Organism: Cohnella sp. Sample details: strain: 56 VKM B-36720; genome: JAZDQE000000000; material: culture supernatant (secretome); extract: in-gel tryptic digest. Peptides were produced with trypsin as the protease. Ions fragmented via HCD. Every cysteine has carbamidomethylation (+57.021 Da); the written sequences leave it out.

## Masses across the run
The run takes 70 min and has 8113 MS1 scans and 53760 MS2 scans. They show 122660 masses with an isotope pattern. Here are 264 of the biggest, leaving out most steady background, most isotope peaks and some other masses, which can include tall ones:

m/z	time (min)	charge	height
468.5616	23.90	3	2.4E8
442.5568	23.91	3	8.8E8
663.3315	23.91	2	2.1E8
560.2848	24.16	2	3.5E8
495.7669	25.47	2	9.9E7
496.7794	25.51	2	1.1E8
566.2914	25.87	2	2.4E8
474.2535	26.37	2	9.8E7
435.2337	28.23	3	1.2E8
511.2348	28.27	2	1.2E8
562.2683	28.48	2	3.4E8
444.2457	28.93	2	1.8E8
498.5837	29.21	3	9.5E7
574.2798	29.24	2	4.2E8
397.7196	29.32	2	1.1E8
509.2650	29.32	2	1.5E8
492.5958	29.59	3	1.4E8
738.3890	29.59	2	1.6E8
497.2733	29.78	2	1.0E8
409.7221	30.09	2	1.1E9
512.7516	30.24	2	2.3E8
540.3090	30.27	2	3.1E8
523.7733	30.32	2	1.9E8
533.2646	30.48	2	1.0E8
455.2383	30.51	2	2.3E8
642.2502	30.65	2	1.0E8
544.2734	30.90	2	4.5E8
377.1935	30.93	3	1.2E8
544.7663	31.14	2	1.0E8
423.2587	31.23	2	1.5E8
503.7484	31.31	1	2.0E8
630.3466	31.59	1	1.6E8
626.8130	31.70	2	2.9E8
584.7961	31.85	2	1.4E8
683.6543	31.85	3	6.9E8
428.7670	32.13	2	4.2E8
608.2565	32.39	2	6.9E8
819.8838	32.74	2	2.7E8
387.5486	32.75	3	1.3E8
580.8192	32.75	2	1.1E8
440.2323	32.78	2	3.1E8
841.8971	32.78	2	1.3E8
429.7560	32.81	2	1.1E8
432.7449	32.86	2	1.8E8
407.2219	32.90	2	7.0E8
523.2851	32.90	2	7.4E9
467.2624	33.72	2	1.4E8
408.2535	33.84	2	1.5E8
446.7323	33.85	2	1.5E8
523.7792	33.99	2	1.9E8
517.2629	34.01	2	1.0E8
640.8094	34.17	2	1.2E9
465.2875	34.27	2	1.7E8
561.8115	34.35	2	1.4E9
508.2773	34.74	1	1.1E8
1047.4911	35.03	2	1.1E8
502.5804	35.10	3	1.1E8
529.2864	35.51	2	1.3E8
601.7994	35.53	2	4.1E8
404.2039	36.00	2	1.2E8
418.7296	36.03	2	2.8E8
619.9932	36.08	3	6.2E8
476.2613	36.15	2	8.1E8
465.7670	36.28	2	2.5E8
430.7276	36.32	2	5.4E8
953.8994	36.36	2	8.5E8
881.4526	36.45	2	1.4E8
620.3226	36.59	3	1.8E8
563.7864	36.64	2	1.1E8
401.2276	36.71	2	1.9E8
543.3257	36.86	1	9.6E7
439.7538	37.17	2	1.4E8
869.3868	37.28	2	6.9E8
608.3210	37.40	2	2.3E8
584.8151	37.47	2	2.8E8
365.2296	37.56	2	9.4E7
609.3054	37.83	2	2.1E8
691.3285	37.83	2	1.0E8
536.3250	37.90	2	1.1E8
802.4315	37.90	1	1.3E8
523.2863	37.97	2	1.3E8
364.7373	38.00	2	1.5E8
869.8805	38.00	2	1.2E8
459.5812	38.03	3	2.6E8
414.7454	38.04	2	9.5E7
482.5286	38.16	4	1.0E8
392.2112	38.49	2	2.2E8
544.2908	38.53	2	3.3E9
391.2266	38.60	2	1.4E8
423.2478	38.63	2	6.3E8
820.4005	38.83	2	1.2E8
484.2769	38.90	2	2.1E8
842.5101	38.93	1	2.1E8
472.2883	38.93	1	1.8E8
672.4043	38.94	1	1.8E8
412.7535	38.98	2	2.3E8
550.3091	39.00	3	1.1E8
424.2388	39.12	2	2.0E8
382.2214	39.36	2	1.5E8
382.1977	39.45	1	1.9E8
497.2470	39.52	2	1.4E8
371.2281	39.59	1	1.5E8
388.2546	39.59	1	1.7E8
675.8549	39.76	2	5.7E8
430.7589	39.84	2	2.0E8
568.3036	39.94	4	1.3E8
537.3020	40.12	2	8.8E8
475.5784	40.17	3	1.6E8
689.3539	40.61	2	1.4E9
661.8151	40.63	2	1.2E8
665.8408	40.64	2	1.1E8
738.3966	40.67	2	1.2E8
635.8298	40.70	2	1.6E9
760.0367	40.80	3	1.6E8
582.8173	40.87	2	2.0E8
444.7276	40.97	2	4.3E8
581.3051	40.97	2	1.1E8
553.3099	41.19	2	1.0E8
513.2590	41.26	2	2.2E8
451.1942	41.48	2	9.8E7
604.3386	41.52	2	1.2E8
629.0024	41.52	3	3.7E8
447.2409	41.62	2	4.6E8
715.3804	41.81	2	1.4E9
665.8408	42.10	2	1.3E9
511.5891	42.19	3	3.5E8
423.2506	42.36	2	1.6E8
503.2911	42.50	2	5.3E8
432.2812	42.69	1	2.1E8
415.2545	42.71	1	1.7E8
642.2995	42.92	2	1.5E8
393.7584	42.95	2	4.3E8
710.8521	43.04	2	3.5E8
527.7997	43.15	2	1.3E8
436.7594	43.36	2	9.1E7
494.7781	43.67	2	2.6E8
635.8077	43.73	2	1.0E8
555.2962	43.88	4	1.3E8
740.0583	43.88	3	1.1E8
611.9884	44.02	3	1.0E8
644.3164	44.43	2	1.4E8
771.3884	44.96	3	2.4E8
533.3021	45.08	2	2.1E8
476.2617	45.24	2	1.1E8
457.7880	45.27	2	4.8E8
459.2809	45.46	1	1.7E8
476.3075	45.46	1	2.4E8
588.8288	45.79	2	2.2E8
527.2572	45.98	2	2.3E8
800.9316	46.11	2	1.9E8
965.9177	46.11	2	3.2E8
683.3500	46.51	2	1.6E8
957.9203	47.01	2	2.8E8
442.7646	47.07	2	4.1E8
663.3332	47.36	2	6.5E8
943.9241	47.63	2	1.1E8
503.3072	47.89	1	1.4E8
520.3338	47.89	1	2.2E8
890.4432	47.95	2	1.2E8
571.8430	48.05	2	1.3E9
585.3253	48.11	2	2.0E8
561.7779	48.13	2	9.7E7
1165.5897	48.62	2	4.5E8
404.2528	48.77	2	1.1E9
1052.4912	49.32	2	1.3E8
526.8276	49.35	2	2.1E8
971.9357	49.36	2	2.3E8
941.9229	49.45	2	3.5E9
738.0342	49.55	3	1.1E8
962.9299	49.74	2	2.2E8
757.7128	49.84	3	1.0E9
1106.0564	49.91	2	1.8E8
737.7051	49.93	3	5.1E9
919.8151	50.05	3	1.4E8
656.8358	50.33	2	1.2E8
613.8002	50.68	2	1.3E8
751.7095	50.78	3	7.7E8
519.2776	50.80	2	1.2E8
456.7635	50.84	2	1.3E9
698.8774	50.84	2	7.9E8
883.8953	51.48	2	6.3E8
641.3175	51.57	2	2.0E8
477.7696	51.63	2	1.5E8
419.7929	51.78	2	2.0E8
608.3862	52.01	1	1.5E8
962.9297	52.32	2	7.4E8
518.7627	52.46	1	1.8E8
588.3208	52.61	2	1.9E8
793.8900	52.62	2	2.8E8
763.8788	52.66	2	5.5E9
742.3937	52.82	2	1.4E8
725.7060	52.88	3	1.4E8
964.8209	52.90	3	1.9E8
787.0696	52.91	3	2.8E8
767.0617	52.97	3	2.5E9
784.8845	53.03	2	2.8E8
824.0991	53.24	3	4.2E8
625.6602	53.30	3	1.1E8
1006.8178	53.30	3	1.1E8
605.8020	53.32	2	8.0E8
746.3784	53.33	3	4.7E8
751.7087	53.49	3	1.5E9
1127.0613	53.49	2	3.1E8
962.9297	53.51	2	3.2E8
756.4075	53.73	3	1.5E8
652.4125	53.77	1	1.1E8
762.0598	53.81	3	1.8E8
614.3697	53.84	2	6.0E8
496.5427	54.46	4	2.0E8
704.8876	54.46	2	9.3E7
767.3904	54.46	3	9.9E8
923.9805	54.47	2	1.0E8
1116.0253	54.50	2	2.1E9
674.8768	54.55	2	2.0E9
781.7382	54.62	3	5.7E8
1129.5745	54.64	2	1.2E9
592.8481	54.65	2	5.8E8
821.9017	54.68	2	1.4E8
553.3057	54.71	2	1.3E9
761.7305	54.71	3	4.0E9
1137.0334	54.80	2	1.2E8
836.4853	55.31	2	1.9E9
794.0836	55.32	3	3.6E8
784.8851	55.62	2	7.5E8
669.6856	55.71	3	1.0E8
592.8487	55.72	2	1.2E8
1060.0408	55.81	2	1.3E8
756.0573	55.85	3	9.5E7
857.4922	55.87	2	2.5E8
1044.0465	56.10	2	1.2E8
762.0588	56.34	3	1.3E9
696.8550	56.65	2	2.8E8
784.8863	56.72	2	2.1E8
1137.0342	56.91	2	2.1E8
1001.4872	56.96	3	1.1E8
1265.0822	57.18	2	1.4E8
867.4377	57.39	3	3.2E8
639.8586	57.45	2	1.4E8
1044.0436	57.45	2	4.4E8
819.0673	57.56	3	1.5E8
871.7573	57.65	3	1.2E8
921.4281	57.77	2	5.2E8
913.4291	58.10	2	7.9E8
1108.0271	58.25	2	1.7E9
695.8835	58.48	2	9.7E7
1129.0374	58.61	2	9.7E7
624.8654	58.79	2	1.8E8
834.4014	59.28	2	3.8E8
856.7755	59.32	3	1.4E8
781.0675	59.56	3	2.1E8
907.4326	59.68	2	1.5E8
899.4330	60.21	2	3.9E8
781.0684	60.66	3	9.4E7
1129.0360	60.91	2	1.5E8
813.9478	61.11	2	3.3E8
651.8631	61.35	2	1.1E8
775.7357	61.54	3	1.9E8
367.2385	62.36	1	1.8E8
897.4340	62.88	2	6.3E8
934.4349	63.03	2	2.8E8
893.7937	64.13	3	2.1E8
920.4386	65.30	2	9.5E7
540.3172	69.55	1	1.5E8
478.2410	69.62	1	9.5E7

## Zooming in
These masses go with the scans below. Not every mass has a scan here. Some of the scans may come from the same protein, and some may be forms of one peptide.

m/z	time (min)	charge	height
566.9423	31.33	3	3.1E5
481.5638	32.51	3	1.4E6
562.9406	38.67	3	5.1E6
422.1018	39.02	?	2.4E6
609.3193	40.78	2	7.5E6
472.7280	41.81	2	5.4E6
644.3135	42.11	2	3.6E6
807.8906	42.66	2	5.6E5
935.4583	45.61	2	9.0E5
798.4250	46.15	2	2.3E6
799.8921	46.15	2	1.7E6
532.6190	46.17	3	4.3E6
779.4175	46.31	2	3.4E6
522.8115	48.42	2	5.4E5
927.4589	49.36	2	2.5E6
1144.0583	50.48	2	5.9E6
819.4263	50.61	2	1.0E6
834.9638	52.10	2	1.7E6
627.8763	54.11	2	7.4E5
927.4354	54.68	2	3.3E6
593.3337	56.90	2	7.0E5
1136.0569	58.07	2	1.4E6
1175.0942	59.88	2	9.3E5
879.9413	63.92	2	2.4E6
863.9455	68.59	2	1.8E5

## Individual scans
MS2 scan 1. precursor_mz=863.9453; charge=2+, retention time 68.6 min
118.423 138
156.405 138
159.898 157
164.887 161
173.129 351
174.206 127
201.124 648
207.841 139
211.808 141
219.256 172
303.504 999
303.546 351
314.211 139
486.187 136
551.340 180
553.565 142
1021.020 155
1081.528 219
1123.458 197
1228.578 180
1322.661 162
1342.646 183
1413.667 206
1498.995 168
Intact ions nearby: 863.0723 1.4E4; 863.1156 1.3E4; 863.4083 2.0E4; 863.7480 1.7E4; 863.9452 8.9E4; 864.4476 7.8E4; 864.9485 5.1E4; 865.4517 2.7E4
Ion assignments:
- y9, 1081.528
- y10 +F, 1228.578
- y11 +N, 1342.646
- y12 +A, 1413.667
- b2 +TV, 201.124
- b3 +I, 314.211
- a2, 173.129
Likeliest peptide: TVIANFFNAWSELSK
ID confidence: 0.90

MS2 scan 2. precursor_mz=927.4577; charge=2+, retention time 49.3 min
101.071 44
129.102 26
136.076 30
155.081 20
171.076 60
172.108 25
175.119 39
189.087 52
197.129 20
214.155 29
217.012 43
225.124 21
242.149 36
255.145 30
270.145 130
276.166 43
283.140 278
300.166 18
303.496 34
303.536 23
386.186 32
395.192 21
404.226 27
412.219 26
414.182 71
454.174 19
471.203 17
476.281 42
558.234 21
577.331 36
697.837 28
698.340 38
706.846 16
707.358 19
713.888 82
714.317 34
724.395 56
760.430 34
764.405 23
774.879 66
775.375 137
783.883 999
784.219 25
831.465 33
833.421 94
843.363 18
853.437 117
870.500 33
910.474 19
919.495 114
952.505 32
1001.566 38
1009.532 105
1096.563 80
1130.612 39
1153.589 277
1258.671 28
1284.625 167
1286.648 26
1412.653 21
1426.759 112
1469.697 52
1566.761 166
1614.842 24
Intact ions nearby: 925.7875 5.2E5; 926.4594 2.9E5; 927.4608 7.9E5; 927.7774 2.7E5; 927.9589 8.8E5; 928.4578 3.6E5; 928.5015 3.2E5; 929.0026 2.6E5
Ion assignments:
- y1 +R, 175.119
- y2 +T, 276.166
- y4 +SI, 476.281
- y5 +T, 577.331
- y6 +F, 724.395
- y7 +E, 853.437
- y8 +V, 952.505
- y9 +G, 1009.532
- y10 +S, 1096.563
- y11 +G, 1153.589
- y12 +M, 1284.625
- y13^2 +Q, 706.846
- y14 +G, 1469.697
- y15 +P, 1566.761
- y15^2, 783.883
- y16^2 +V, 833.421
- b2 +ST, 189.087
- y13-18^2, 697.837
- y13-17^2, 698.340
- y15-18^2, 774.879
- y15-17^2, 775.375
- b2-18, 171.076
- b3-18, 270.145
- int. PG, 155.081
- int. VP, 197.129
- int. PGQ, 283.140
- int. PGQM, 414.182
- int. PGQMG, 471.203
- int. PGQMGS, 558.234
- Q immonium, 101.071
Likeliest peptide: STVPGQMGSGVEFTSITR
ID confidence: 0.99

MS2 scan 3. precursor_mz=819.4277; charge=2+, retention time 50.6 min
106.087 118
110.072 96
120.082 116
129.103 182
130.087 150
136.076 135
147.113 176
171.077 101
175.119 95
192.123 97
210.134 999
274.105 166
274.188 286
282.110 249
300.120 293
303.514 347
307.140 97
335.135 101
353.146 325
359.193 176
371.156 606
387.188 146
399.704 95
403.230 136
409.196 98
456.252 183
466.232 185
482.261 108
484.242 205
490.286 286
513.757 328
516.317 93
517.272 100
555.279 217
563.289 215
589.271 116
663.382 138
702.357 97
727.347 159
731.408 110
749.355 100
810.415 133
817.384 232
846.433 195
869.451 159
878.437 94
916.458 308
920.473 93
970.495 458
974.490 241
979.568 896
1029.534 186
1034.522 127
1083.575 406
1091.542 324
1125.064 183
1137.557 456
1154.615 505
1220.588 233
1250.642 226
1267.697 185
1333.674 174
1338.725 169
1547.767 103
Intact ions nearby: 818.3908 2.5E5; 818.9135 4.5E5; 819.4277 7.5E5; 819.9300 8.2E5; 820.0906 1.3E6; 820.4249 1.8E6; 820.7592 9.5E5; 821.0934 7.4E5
Ion assignments:
- y1 +K, 147.113
- y4 +HTA, 456.252
- y8, 869.451
- y9 +T, 970.495
- y10 +L, 1083.575
- y11 +A, 1154.615
- y12 +L, 1267.697
- y13 +A, 1338.725
- b2 +[Acetyl]-EQ, 300.120
- b3 +A, 371.156
- b4 +L, 484.242
- b5 +A, 555.279
- y1-18, 129.103
- y1-17, 130.087
- b2-18, 282.110
- b3-18, 353.146
- b4-18, 466.232
- b13-17^2, 702.357
- precursor-18^2, 810.415
- H immonium, 110.072
Likeliest peptide: [Acetyl]-EQALALTDALNHTAK
ID confidence: 0.80

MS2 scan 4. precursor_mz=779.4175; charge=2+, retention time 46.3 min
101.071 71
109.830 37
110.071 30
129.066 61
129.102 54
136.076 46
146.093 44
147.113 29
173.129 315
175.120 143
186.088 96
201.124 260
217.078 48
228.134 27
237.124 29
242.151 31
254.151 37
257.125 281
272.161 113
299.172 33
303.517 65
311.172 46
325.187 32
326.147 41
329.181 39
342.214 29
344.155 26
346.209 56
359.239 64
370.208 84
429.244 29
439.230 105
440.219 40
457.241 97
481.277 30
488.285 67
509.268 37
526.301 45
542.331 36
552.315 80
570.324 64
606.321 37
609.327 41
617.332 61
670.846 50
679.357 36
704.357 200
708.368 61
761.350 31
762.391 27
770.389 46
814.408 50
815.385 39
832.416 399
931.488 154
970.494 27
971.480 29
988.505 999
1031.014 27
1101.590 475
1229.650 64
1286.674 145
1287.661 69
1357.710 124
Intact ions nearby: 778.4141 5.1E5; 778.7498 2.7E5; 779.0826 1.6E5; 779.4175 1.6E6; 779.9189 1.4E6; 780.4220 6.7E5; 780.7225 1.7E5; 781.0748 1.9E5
Ion assignments:
- y1 +R, 175.120
- y3 +AI, 359.239
- y4 +E, 488.285
- y5 +E, 617.332
- y6 +S, 704.357
- y7 +Q, 832.416
- y8 +V, 931.488
- y9 +G, 988.505
- y10 +L, 1101.590
- y11 +Q, 1229.650
- y12 +G, 1286.674
- y13 +A, 1357.710
- y13^2, 679.357
- b2 +SI, 201.124
- b3 +A, 272.161
- b4 +G, 329.181
- b5 +Q, 457.241
- b6 +L, 570.324
- y3-17, 342.214
- y7-18, 814.408
- y7-17, 815.385
- y9-18, 970.494
- y9-17, 971.480
- y11-18^2, 606.321
- y13-17^2, 670.846
- b3-18, 254.151
- b4-18, 311.172
- b5-18, 439.230
- b5-17, 440.219
- b6-18, 552.315
- a2, 173.129
- a5, 429.244
- a6, 542.331
- int. AG, 129.066
- int. GQ, 186.088
- int. VQ, 228.134
- int. QL, 242.151
- int. AGQ, 257.125
- int. GQL, 299.172
- int. IAGQ, 370.208
- Q immonium, 101.071
Likeliest peptide: SIAGQLGVQSEEAIR
ID confidence: 0.99

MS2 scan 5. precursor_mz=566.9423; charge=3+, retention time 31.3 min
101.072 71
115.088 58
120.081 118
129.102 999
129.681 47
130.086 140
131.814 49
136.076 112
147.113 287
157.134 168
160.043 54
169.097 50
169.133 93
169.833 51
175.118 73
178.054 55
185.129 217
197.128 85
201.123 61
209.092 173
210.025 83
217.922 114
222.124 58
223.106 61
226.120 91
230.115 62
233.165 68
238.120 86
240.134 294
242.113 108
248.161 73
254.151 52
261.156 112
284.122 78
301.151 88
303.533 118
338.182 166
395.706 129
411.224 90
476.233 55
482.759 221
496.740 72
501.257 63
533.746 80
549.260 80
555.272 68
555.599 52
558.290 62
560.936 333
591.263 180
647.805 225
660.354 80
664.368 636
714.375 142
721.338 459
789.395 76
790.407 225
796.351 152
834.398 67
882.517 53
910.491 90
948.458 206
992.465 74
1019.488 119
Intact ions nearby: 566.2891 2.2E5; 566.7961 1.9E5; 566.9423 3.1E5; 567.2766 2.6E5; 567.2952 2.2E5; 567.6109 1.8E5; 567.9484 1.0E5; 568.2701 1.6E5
Ion assignments:
- y1 +K, 147.113
- y2 +N, 261.156
- y7^2, 476.233
- y8^2 +D, 533.746
- y9^2 +D, 591.263
- y10^2 +L, 647.805
- y11^2 +F, 721.338
- y1-18, 129.102
- y1-17, 130.086
- b2-18, 240.134
- precursor-18^3, 560.936
- Q immonium, 101.072
- F immonium, 120.081
- Y immonium, 136.076
Likeliest peptide: EKFLDDQYRNENK
ID confidence: 0.99

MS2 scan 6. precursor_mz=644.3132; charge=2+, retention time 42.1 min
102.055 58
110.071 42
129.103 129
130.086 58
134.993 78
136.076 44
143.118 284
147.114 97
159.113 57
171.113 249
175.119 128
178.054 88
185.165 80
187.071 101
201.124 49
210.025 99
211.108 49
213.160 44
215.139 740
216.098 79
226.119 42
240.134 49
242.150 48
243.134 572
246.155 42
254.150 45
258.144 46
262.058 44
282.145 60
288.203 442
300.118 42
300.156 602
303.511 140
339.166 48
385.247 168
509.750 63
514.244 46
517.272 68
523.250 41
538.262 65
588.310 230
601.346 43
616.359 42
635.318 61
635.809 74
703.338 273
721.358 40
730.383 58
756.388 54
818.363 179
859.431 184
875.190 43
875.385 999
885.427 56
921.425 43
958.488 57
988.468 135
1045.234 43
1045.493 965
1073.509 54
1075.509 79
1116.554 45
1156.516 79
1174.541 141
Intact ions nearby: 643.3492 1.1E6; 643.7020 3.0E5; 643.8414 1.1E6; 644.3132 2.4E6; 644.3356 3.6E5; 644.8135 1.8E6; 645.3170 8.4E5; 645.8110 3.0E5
Ion assignments:
- y1 +R, 175.119
- y2 +L, 288.203
- y4 +ND, 517.272
- y5 +A, 588.310
- y6 +N[Deamidated], 703.338
- y7 +D, 818.363
- y8 +G, 875.385
- y9 +L, 988.468
- y10 +G, 1045.493
- y10^2, 523.250
- y11 +E, 1174.541
- b2 +LE, 243.134
- b3 +G, 300.156
- y10-18^2, 514.244
- y11-18, 1156.516
- b3-18, 282.145
- a2, 215.139
- int. GL-28, 143.118
- int. GL, 171.113
- int. EG, 187.071
- E immonium, 102.055
Likeliest peptide: LEGLGDN[Deamidated]ANDLR
ID confidence: 0.80
Could also be: IEGLGDN[Deamidated]ANDLR - 0.20

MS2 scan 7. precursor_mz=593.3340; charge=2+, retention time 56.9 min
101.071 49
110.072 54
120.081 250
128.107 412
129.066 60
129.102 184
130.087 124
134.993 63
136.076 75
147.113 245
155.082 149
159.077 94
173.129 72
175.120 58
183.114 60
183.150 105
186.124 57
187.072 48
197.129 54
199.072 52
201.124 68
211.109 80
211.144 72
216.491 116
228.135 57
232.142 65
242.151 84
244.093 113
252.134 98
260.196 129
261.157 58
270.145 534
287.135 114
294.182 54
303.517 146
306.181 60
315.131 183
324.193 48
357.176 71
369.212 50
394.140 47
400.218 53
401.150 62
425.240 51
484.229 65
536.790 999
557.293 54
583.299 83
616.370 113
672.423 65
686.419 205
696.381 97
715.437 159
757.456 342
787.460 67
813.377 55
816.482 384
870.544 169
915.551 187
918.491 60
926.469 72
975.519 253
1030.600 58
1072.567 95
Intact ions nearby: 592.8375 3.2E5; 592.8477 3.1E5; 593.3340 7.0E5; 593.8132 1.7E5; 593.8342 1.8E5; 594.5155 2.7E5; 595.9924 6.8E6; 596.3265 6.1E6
Ion assignments:
- y1 +K, 147.113
- y2 +L, 260.196
- y6, 672.423
- y7 +D, 787.460
- y8 +M, 918.491
- y9 +G, 975.519
- y10 +P, 1072.567
- y10^2, 536.790
- b2 +IP, 211.144
- b8, 813.377
- b9 +I, 926.469
- y1-18, 129.102
- y1-17, 130.087
- a2, 183.150
- int. PGMD, 401.150
Likeliest peptide: IPGMDGLEILK
ID confidence: 0.99

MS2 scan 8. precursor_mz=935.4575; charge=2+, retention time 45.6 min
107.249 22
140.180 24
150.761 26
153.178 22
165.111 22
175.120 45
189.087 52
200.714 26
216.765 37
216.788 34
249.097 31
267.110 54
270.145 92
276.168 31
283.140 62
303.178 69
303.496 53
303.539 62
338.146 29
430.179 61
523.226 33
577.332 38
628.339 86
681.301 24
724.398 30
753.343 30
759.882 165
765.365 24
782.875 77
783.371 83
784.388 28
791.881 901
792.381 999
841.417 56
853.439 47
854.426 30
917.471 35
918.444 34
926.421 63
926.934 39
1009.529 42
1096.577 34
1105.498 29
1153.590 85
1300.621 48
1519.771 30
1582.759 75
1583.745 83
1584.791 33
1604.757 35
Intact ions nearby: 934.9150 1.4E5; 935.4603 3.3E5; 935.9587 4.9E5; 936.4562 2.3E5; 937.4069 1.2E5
Compared with scan 2, the neutral mass is about 16.00 Da heavier. Recurring here: that scan's y1, y2, y5, y6, y7, y9, y10 and y11. Shifted by that mass, divided by the ion's charge: scan 2's y12 to 1300.621, y15 to 1582.759, y15^2 to 791.881, y16^2 to 841.417.
Ion assignments:
- y1 +R, 175.120
- y2 +T, 276.168
- y5 +TSI, 577.332
- y6 +F, 724.398
- y7 +E, 853.439
- y9 +GV, 1009.529
- y10 +S, 1096.577
- y11 +G, 1153.590
- y12 +M[Oxidation], 1300.621
- y15 +PGQ, 1582.759
- y15^2, 791.881
- y16^2 +V, 841.417
- b2 +ST, 189.087
- y15-64^2, 759.882
- y15-18^2, 782.875
- y15-17^2, 783.371
- b3-18, 270.145
- precursor-17^2, 926.934
- int. PGQ, 283.140
- int. PGQM[Oxidation], 430.179
- y15^2 isotope, 792.381
Likeliest peptide: STVPGQM[Oxidation]GSGVEFTSITR
ID confidence: 0.99

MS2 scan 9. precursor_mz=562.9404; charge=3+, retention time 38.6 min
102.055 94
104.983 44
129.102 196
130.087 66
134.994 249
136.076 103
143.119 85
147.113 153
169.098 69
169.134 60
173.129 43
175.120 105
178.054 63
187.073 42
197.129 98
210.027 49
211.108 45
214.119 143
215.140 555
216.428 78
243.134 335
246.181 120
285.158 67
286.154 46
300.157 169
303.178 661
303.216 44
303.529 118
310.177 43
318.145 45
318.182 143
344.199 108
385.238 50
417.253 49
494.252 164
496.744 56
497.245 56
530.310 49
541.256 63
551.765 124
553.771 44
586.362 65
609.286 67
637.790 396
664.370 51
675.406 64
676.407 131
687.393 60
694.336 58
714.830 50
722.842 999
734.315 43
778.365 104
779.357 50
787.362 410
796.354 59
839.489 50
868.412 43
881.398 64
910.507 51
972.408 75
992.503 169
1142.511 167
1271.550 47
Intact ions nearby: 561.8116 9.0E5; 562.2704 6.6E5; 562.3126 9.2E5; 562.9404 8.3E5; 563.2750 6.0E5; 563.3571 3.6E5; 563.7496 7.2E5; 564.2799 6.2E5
Ion assignments:
- y1 +R, 175.120
- y2 +Q, 303.178
- y5 +LRD, 687.393
- y5^2, 344.199
- y8^2 +AND, 494.252
- y9^2 +N[Deamidated], 551.765
- y10^2 +D, 609.286
- y11^2 +G, 637.790
- y12^2 +L, 694.336
- y13^2 +G, 722.842
- y14^2 +E, 787.362
- b2 +LE, 243.134
- b3 +G, 300.157
- y2-17, 286.154
- y14-18^2, 778.365
- a2, 215.140
- int. EG, 187.073
- E immonium, 102.055
Likeliest peptide: LEGLGDN[Deamidated]ANDLRDQR
ID confidence: 0.80
Could also be: IEGLGDN[Deamidated]ANDLRDQR - 0.20

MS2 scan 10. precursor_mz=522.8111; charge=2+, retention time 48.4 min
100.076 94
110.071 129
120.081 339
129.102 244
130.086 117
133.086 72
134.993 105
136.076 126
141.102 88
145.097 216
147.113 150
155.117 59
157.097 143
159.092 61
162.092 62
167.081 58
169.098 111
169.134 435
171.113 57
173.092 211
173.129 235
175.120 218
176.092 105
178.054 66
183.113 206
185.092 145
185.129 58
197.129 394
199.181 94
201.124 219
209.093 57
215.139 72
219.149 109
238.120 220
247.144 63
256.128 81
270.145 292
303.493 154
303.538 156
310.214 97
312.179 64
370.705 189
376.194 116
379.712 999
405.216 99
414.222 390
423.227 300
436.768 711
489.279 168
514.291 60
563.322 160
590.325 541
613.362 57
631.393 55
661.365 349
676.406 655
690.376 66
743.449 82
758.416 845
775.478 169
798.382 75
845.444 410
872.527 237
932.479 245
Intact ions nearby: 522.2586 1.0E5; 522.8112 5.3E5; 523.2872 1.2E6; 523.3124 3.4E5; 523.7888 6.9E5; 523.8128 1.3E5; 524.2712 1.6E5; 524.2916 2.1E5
Ion assignments:
- y1 +K, 147.113
- y5, 563.322
- y6 +I, 676.406
- y7 +V, 775.478
- y8 +P, 872.527
- y8^2, 436.768
- b2 +AT, 173.092
- b3 +P, 270.145
- y1-18, 129.102
- y1-17, 130.086
- y2-17, 201.124
- a2, 145.097
- precursor-17^2, 514.291
- int. PVI, 310.214
Likeliest peptide: ATPVIMLTAK
ID confidence: 0.70
Could also be: ATPVLMLTAK - 0.25
Probable second peptide in the scan: LSSPATLNSR [z=2] - y1 175.120, y3 376.194, y4 489.279, y5 590.325, y6 661.365, y7 758.416, y8 845.444, y9 932.479

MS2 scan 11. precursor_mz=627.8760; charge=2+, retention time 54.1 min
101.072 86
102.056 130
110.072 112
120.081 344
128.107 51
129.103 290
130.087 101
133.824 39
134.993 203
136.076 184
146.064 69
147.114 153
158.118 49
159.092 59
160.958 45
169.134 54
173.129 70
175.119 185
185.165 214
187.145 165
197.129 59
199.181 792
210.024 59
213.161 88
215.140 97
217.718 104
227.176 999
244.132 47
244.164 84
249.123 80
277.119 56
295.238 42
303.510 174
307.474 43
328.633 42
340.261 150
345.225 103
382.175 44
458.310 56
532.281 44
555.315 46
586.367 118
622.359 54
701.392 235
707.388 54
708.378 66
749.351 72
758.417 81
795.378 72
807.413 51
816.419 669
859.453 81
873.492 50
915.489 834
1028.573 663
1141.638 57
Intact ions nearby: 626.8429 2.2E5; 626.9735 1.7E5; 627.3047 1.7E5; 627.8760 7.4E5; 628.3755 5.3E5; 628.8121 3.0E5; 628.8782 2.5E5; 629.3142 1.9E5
Ion assignments:
- y1 +R, 175.119
- y3 +GI, 345.225
- y4 +I, 458.310
- y5 +Q, 586.367
- y6 +D, 701.392
- y7 +D, 816.419
- y8 +V, 915.489
- y9 +I, 1028.573
- b2 +LL, 227.176
- b3 +I, 340.261
- a2, 199.181
- int. IV-28, 185.165
- int. IV, 213.161
- Q immonium, 101.072
Likeliest peptide: LLIVDDQIGIR
ID confidence: 0.99

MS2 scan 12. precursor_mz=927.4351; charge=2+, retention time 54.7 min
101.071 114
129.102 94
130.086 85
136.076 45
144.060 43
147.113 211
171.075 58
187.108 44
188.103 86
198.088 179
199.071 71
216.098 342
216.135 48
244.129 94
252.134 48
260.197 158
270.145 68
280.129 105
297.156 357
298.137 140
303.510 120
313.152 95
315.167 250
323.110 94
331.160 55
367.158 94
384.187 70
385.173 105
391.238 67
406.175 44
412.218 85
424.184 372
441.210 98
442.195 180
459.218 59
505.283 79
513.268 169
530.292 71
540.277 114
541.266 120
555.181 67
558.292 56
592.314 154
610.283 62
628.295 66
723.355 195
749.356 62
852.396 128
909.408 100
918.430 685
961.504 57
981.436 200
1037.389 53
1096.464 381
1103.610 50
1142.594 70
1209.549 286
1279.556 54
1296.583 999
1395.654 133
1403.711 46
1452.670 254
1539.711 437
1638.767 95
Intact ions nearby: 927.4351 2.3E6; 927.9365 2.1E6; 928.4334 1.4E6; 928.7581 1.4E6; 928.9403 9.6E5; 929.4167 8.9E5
Ion assignments:
- y1 +K, 147.113
- y2 +I, 260.197
- y3 +M, 391.238
- y4 +N, 505.283
- y5 +S, 592.314
- y6 +M, 723.355
- y7 +E, 852.396
- y8 +E, 981.436
- y9 +D, 1096.464
- y10 +L, 1209.549
- y11 +S, 1296.583
- y12 +V, 1395.654
- y13 +G, 1452.670
- y14 +S, 1539.711
- y15 +V, 1638.767
- b2 +QS, 216.098
- b3 +V, 315.167
- b5 +SG, 459.218
- b6 +V, 558.292
- y1-18, 129.102
- y1-17, 130.086
- y11-17, 1279.556
- b2-18, 198.088
- b2-17, 199.071
- b3-18, 297.156
- b3-17, 298.137
- b4-18, 384.187
- b4-17, 385.173
- b5-18, 441.210
- b5-17, 442.195
- b6-18, 540.277
- b6-17, 541.266
- b7-17, 628.295
- a1, 101.071
- a2, 188.103
- a6, 530.292
- precursor-18^2, 918.430
- int. SV, 187.108
- int. VSG, 244.129
- int. SVSG, 331.160
Likeliest peptide: QSVSGVSLDEEMSNMIK
ID confidence: 0.99

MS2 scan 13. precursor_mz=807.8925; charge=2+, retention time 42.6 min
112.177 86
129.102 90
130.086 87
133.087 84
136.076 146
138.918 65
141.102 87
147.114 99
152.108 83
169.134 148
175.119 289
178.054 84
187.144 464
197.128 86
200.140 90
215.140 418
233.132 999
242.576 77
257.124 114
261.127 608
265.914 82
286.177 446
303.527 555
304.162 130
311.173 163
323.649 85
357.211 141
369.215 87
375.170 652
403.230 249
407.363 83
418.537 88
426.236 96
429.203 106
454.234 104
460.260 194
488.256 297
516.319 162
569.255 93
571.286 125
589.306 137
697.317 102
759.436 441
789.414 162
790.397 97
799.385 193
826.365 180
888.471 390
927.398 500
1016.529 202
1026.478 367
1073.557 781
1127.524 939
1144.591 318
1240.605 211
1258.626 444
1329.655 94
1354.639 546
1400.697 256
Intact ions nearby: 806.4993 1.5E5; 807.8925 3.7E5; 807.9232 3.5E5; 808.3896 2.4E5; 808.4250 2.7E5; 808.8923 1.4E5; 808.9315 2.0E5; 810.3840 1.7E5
Ion assignments:
- y1 +K, 147.114
- y5, 569.255
- y6 +Q, 697.317
- y7 +E, 826.365
- y8 +T, 927.398
- y9 +V, 1026.478
- y10 +T, 1127.524
- y11 +I, 1240.605
- y12 +N, 1354.639
- b2 +M[Oxidation]I, 261.127
- b3 +N, 375.170
- b4 +I, 488.256
- b5 +T, 589.306
- b7 +VT, 789.414
- y1-18, 129.102
- y1-17, 130.086
- b2-64, 197.128
- b3-64, 311.173
- b5-18, 571.286
- a2, 233.132
- a4, 460.260
- precursor-17^2, 799.385
- Y immonium, 136.076
Likeliest peptide: M[Oxidation]INITVTEQSDGYK
ID confidence: 0.99
Probable second peptide in the scan: TIAANAGQEGSVIVER [z=2] - y1 175.119, b2 215.140, b3 286.177, y2 304.162, b4 357.211, y3 403.230, y7 759.436, y10 1073.557, y11 1144.591

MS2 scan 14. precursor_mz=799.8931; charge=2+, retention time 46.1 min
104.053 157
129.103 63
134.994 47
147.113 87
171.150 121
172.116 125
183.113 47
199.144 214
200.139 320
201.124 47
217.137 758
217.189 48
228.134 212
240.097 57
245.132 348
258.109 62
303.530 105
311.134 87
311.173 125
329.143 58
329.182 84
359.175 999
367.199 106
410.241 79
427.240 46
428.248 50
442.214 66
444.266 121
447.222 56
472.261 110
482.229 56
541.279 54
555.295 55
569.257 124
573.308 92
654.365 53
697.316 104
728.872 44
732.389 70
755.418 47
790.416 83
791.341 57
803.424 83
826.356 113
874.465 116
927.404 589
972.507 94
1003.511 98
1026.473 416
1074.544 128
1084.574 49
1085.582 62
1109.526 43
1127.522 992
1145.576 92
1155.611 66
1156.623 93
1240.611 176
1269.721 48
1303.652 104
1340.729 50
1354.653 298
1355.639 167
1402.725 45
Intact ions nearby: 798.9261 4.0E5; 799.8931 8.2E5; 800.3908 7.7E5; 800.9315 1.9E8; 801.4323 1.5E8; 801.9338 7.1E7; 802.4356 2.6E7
Against scan 13, this peptide measures about 16.00 Da lighter. Shared peaks include scan 13's y5, y6, y7, y8, y9, y10, y11 and y12. Moved by the same mass: that scan's b2 to 245.132, b3 to 359.175, b4 to 472.261, b5 to 573.308.
Ion assignments:
- y1 +K, 147.113
- y3 +GY, 367.199
- y4 +D, 482.229
- y5 +S, 569.257
- y6 +Q, 697.316
- y7 +E, 826.356
- y8 +T, 927.404
- y9 +V, 1026.473
- y10 +T, 1127.522
- y11 +I, 1240.611
- y12 +N, 1354.653
- b2 +MI, 245.132
- b3 +N, 359.175
- b4 +I, 472.261
- b5 +T, 573.308
- y1-18, 129.103
- b5-18, 555.295
- b6-18, 654.365
- b7-18, 755.418
- a2, 217.137
- a4, 444.266
- int. TV-18, 183.113
- int. IN-28, 200.139
- int. TV, 201.124
- int. IN, 228.134
- int. EQ-18, 240.097
- int. EQ, 258.109
- int. NIT-18, 311.173
- int. NIT, 329.182
- M immonium, 104.053
Likeliest peptide: MINITVTEQSDGYK
ID confidence: 0.99

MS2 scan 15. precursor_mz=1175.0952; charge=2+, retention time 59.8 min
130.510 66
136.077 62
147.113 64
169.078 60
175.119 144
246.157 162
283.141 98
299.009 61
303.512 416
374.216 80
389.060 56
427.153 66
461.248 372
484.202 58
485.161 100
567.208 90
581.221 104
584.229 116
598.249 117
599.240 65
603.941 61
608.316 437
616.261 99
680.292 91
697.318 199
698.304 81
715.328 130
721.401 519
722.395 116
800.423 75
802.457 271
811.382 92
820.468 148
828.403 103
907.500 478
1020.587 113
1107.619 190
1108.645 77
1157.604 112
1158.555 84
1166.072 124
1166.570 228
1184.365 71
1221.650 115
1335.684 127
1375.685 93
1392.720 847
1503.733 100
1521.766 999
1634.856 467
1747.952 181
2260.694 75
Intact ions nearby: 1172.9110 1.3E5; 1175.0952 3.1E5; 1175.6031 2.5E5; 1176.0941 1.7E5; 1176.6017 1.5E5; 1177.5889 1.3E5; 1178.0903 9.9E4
Ion assignments:
- y1 +R, 175.119
- y2 +A, 246.157
- y3 +Q, 374.216
- y4 +S, 461.248
- y5 +F, 608.316
- y6 +L, 721.401
- y7 +V, 820.468
- y8 +S, 907.500
- y9 +L, 1020.587
- y10 +S, 1107.619
- y11 +N, 1221.650
- y13 +GN, 1392.720
- y14 +E, 1521.766
- y15 +I, 1634.856
- y16 +L, 1747.952
- b7, 715.328
- b8 +I, 828.403
- y7-18, 802.457
- b6-18, 584.229
- b7-18, 697.318
- b7-17, 698.304
- b8-17, 811.382
- precursor-17^2, 1166.570
Likeliest peptide: VNDDGTLIEGNNSLSVLFSQAR
ID confidence: 0.99

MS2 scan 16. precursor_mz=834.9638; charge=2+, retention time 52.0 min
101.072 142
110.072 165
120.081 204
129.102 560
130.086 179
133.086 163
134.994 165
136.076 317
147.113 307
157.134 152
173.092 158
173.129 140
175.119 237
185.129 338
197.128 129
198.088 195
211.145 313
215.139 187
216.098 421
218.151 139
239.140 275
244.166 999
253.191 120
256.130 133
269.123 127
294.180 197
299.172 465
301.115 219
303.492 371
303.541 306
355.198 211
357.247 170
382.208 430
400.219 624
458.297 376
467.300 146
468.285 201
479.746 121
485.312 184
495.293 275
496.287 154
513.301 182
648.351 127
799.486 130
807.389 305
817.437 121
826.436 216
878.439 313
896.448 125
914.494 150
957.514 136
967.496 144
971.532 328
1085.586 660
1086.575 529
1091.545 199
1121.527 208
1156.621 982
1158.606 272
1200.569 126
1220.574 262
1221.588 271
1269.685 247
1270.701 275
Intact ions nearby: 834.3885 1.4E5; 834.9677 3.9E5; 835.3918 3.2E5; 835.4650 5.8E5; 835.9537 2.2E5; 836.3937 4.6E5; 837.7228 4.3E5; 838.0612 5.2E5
Ion assignments:
- y1 +K, 147.113
- y2 +P, 244.166
- y3 +L, 357.247
- y4 +T, 458.297
- y7 +IEV, 799.486
- y9 +GD, 971.532
- y10 +N, 1085.586
- y11 +A, 1156.621
- y12 +L, 1269.685
- b2 +LA, 185.129
- b3 +N, 299.172
- b4 +T, 400.219
- b5 +L, 513.301
- y1-18, 129.102
- y1-17, 130.086
- b4-18, 382.208
- b5-18, 495.293
- a2, 157.134
- precursor-17^2, 826.436
- int. TL-18, 197.128
- int. NT-18, 198.088
- int. LP, 211.145
- int. TL, 215.139
- int. NT, 216.098
Likeliest peptide: LANTLANGDIEVTLPK
ID confidence: 0.99

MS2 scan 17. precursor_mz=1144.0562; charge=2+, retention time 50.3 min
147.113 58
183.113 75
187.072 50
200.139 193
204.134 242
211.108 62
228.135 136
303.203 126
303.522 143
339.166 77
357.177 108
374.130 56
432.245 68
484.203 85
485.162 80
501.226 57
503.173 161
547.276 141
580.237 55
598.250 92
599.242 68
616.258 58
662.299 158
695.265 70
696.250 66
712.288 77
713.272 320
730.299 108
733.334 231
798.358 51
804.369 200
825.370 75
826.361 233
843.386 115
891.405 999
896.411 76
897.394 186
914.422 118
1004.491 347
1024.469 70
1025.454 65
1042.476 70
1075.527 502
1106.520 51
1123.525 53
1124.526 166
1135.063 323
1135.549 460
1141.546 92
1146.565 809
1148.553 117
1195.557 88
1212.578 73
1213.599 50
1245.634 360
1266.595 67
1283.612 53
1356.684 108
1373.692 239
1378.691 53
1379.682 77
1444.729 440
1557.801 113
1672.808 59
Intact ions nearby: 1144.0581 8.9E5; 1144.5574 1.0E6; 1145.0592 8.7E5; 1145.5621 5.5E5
Ion assignments: -
Likeliest peptide: none found

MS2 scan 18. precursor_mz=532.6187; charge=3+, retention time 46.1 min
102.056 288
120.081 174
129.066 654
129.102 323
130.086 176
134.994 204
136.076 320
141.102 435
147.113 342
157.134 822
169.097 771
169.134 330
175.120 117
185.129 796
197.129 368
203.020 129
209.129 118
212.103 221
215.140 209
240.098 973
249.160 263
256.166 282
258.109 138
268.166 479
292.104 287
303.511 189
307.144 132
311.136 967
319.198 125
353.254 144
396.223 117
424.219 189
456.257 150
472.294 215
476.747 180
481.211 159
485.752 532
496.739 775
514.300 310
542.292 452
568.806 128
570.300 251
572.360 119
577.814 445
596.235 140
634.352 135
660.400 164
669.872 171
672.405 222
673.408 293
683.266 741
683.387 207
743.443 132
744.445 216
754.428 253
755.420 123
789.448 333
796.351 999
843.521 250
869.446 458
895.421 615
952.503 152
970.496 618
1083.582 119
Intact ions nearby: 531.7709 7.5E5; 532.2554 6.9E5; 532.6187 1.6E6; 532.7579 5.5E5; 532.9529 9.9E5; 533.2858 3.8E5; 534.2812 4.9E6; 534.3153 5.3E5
Ion assignments:
- y1 +K, 147.113
- y3 +TA, 319.198
- y4 +H, 456.257
- y5 +N, 570.300
- y6 +L, 683.387
- y7 +A, 754.428
- y8 +D, 869.446
- y9 +T, 970.496
- y9^2, 485.752
- y10 +L, 1083.582
- y10^2, 542.292
- y11^2 +A, 577.814
- y12^2 +L, 634.352
- y13^2 +A, 669.872
- b2 +EQ, 258.109
- y1-18, 129.102
- y1-17, 130.086
- y9-18^2, 476.747
- y11-18^2, 568.806
- b2-18, 240.098
- b3-18, 311.136
- b4-18, 424.219
- a1, 102.056
- int. ALA, 256.166
Likeliest peptide: EQALALTDALNHTAK
ID confidence: 0.99

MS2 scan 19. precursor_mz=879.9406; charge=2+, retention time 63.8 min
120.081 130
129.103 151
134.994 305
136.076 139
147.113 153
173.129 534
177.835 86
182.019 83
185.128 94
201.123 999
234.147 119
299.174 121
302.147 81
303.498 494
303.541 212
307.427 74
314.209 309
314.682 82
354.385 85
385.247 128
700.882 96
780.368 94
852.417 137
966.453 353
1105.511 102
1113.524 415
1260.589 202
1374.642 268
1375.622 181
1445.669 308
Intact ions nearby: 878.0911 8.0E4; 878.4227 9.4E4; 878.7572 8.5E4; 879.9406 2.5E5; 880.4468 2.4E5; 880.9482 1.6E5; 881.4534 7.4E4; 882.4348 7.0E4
Compared with scan 1, the neutral mass is about 31.99 Da heavier. Recurring here: scan 1's b2 and b3. Shifted by that mass: scan 1's y9 to 1113.524, y10 to 1260.589, y11 to 1374.642, y12 to 1445.669.
Ion assignments:
- y1 +K, 147.113
- y2 +S, 234.147
- y7, 852.417
- y8 +N, 966.453
- y9 +F, 1113.524
- y10 +F, 1260.589
- y11 +N, 1374.642
- y12 +A, 1445.669
- b2 +TV, 201.123
- b3 +I, 314.209
- b4 +A, 385.247
- y1-18, 129.103
- a2, 173.129
- int. IA, 185.128
- int. IAN, 299.174
- F immonium, 120.081
Likeliest peptide: TVIANFFNAW[Dioxidation]SELSK
ID confidence: 0.80

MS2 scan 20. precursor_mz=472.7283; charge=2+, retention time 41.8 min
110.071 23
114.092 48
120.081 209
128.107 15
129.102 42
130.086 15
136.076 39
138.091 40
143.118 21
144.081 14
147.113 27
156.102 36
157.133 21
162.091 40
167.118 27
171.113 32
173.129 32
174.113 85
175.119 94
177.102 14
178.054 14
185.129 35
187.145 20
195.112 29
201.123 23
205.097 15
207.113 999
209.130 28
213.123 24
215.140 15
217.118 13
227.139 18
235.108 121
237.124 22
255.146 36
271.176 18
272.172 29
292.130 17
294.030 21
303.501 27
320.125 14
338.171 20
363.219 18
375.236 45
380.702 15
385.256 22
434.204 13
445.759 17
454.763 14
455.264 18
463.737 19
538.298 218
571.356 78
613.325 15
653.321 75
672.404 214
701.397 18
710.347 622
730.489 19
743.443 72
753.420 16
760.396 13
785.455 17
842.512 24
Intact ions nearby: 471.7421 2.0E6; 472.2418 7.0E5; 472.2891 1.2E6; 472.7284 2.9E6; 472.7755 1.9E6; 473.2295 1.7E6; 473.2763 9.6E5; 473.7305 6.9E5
Ion assignments:
- y1 +R, 175.119
- y3 +SI, 375.236
- y4 +Y, 538.298
- y5 +D, 653.321
- y6 +G, 710.347
- b2 +SF, 235.108
- b3 +G, 292.130
- y2-17, 271.176
- a2, 207.113
- int. SI-28, 173.129
- int. FG-28, 177.102
- int. SI, 201.123
- int. FG, 205.097
- int. FGD, 320.125
- F immonium, 120.081
- Y immonium, 136.076
Likeliest peptide: SFGDYSIR
ID confidence: 0.99

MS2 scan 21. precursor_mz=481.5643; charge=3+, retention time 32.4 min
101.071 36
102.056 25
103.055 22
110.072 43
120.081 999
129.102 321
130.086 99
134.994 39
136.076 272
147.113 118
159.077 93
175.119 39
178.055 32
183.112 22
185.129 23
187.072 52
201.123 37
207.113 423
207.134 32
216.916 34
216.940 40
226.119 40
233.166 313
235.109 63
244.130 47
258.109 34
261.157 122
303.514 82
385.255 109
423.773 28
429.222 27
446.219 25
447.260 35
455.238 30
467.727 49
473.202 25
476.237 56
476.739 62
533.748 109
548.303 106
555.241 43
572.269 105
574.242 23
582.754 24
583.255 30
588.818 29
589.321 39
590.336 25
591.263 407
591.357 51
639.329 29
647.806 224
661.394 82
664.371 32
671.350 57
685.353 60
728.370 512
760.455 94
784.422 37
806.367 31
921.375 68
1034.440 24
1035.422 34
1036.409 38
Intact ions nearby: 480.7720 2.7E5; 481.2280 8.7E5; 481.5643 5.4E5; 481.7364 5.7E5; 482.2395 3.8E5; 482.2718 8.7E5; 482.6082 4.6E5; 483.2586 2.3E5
Ion assignments:
- y1 +K, 147.113
- y7^2, 476.237
- y8^2 +D, 533.748
- y10^2 +LD, 647.806
- b2 +FL, 261.157
- b9^2, 591.263
- y1-18, 129.102
- y1-17, 130.086
- y2-17, 244.130
- y6-17, 806.367
- y7-17^2, 467.727
- b4-18, 473.202
- b9-17^2, 582.754
- a2, 233.166
- Q immonium, 101.071
- E immonium, 102.056
- F immonium, 120.081
- Y immonium, 136.076
- y7^2 isotope, 476.739
- b9-17^2 isotope, 583.255
Likeliest peptide: FLDDQYRNENK at M+1
ID confidence: 0.99

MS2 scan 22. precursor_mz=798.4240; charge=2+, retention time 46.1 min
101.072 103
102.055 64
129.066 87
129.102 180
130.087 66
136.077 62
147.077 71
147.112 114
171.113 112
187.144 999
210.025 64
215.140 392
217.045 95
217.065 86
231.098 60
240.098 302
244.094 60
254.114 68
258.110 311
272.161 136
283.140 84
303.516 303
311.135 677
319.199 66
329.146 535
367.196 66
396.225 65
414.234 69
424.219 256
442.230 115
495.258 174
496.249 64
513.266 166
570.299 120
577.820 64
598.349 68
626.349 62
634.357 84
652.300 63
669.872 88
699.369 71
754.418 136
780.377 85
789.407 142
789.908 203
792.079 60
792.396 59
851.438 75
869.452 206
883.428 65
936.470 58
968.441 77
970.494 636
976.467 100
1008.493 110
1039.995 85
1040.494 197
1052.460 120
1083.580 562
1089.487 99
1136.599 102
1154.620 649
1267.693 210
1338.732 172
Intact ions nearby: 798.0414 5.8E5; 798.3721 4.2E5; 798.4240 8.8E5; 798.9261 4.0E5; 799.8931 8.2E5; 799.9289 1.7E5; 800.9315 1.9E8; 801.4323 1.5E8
Same neutral mass as scan 18, at another charge and at about the same time. Recurring here: that scan's y5, y7, y8, y9, y10, y11^2, y12^2 and y13^2.
Ion assignments:
- y1 +K, 147.112
- y3 +TA, 319.199
- y5 +NH, 570.299
- y7 +AL, 754.418
- y8 +D, 869.452
- y9 +T, 970.494
- y10 +L, 1083.580
- y11 +A, 1154.620
- y11^2, 577.820
- y12 +L, 1267.693
- y12^2, 634.357
- y13 +A, 1338.732
- y13^2, 669.872
- b2 +EQ, 258.110
- b3 +A, 329.146
- b4 +L, 442.230
- b5 +A, 513.266
- b6 +L, 626.349
- y1-18, 129.102
- y1-17, 130.087
- y8-18, 851.438
- y11-18, 1136.599
- b2-18, 240.098
- b3-18, 311.135
- b4-18, 424.219
- b5-18, 495.258
- b5-17, 496.249
- a1, 102.055
- a4, 414.234
- precursor-18^2, 789.407
- precursor-17^2, 789.908
- int. LT-28, 187.144
- int. LT, 215.140
- Q immonium, 101.072
Likeliest peptide: EQALALTDALNHTAK
ID confidence: 0.99

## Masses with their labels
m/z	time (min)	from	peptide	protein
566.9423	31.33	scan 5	EKFLDDQYRNENK	flgK
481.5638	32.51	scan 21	FLDDQYRNENK at M+1	flgK
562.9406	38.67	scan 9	LEGLGDN[Deamidated]ANDLRDQR (I or L uncertain)	flgK
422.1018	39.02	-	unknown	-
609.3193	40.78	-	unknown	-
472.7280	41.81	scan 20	SFGDYSIR	flgK
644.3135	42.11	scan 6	LEGLGDN[Deamidated]ANDLR (I or L uncertain)	flgK
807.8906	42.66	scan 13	M[Oxidation]INITVTEQSDGYK	flgK
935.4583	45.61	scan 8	STVPGQM[Oxidation]GSGVEFTSITR	flgK
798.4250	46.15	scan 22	EQALALTDALNHTAK	flgK
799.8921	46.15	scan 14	MINITVTEQSDGYK	flgK
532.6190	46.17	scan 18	EQALALTDALNHTAK	flgK
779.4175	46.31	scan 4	SIAGQLGVQSEEAIR	flgK
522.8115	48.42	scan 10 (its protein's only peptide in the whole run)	ATPVIMLTAK (I or L uncertain)	Response regulator transcription factor (A0ABT6THM3) (rests on one peptide)
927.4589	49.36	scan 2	STVPGQMGSGVEFTSITR	flgK
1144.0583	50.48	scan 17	unknown	-
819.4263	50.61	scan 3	[Acetyl]-EQALALTDALNHTAK (uncertain)	flgK, if the peptide is right
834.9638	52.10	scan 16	LANTLANGDIEVTLPK	flgK
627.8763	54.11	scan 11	LLIVDDQIGIR	Response regulator (A0ABT6TSF4)
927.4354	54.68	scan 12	QSVSGVSLDEEMSNMIK	flgK
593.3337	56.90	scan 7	IPGMDGLEILK	Response regulator (A0ABT6TSF4)
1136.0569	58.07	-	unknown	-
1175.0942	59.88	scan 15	VNDDGTLIEGNNSLSVLFSQAR	flgK
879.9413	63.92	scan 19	TVIANFFNAW[Dioxidation]SELSK (uncertain)	flgK, if the peptide is right
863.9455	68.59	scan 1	TVIANFFNAWSELSK	flgK

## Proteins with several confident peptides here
- Scans 1, 2, 4, 5, 6, 8, 9, 12, 13, 14, 15, 16, 18, 20, 21 and 22: 13 peptides of Flagellar hook-associated protein 1 (flgK, A0ABT6TVU5, Cohnella hashimotonis). These scans cover residues 58-75, 78-98, 119-133, 146-160, 197-211, 221-234, 292-307, 401-422, 445-459 and 476-492 of its 523 residues. Scans 3 and 19 may belong here too.
- Scans 7 and 11: 2 peptides of Response regulator (KB449_28260, A0ABT6TSF4, Cohnella hashimotonis). These scans cover residues 6-16 and 57-67 of its 132 residues.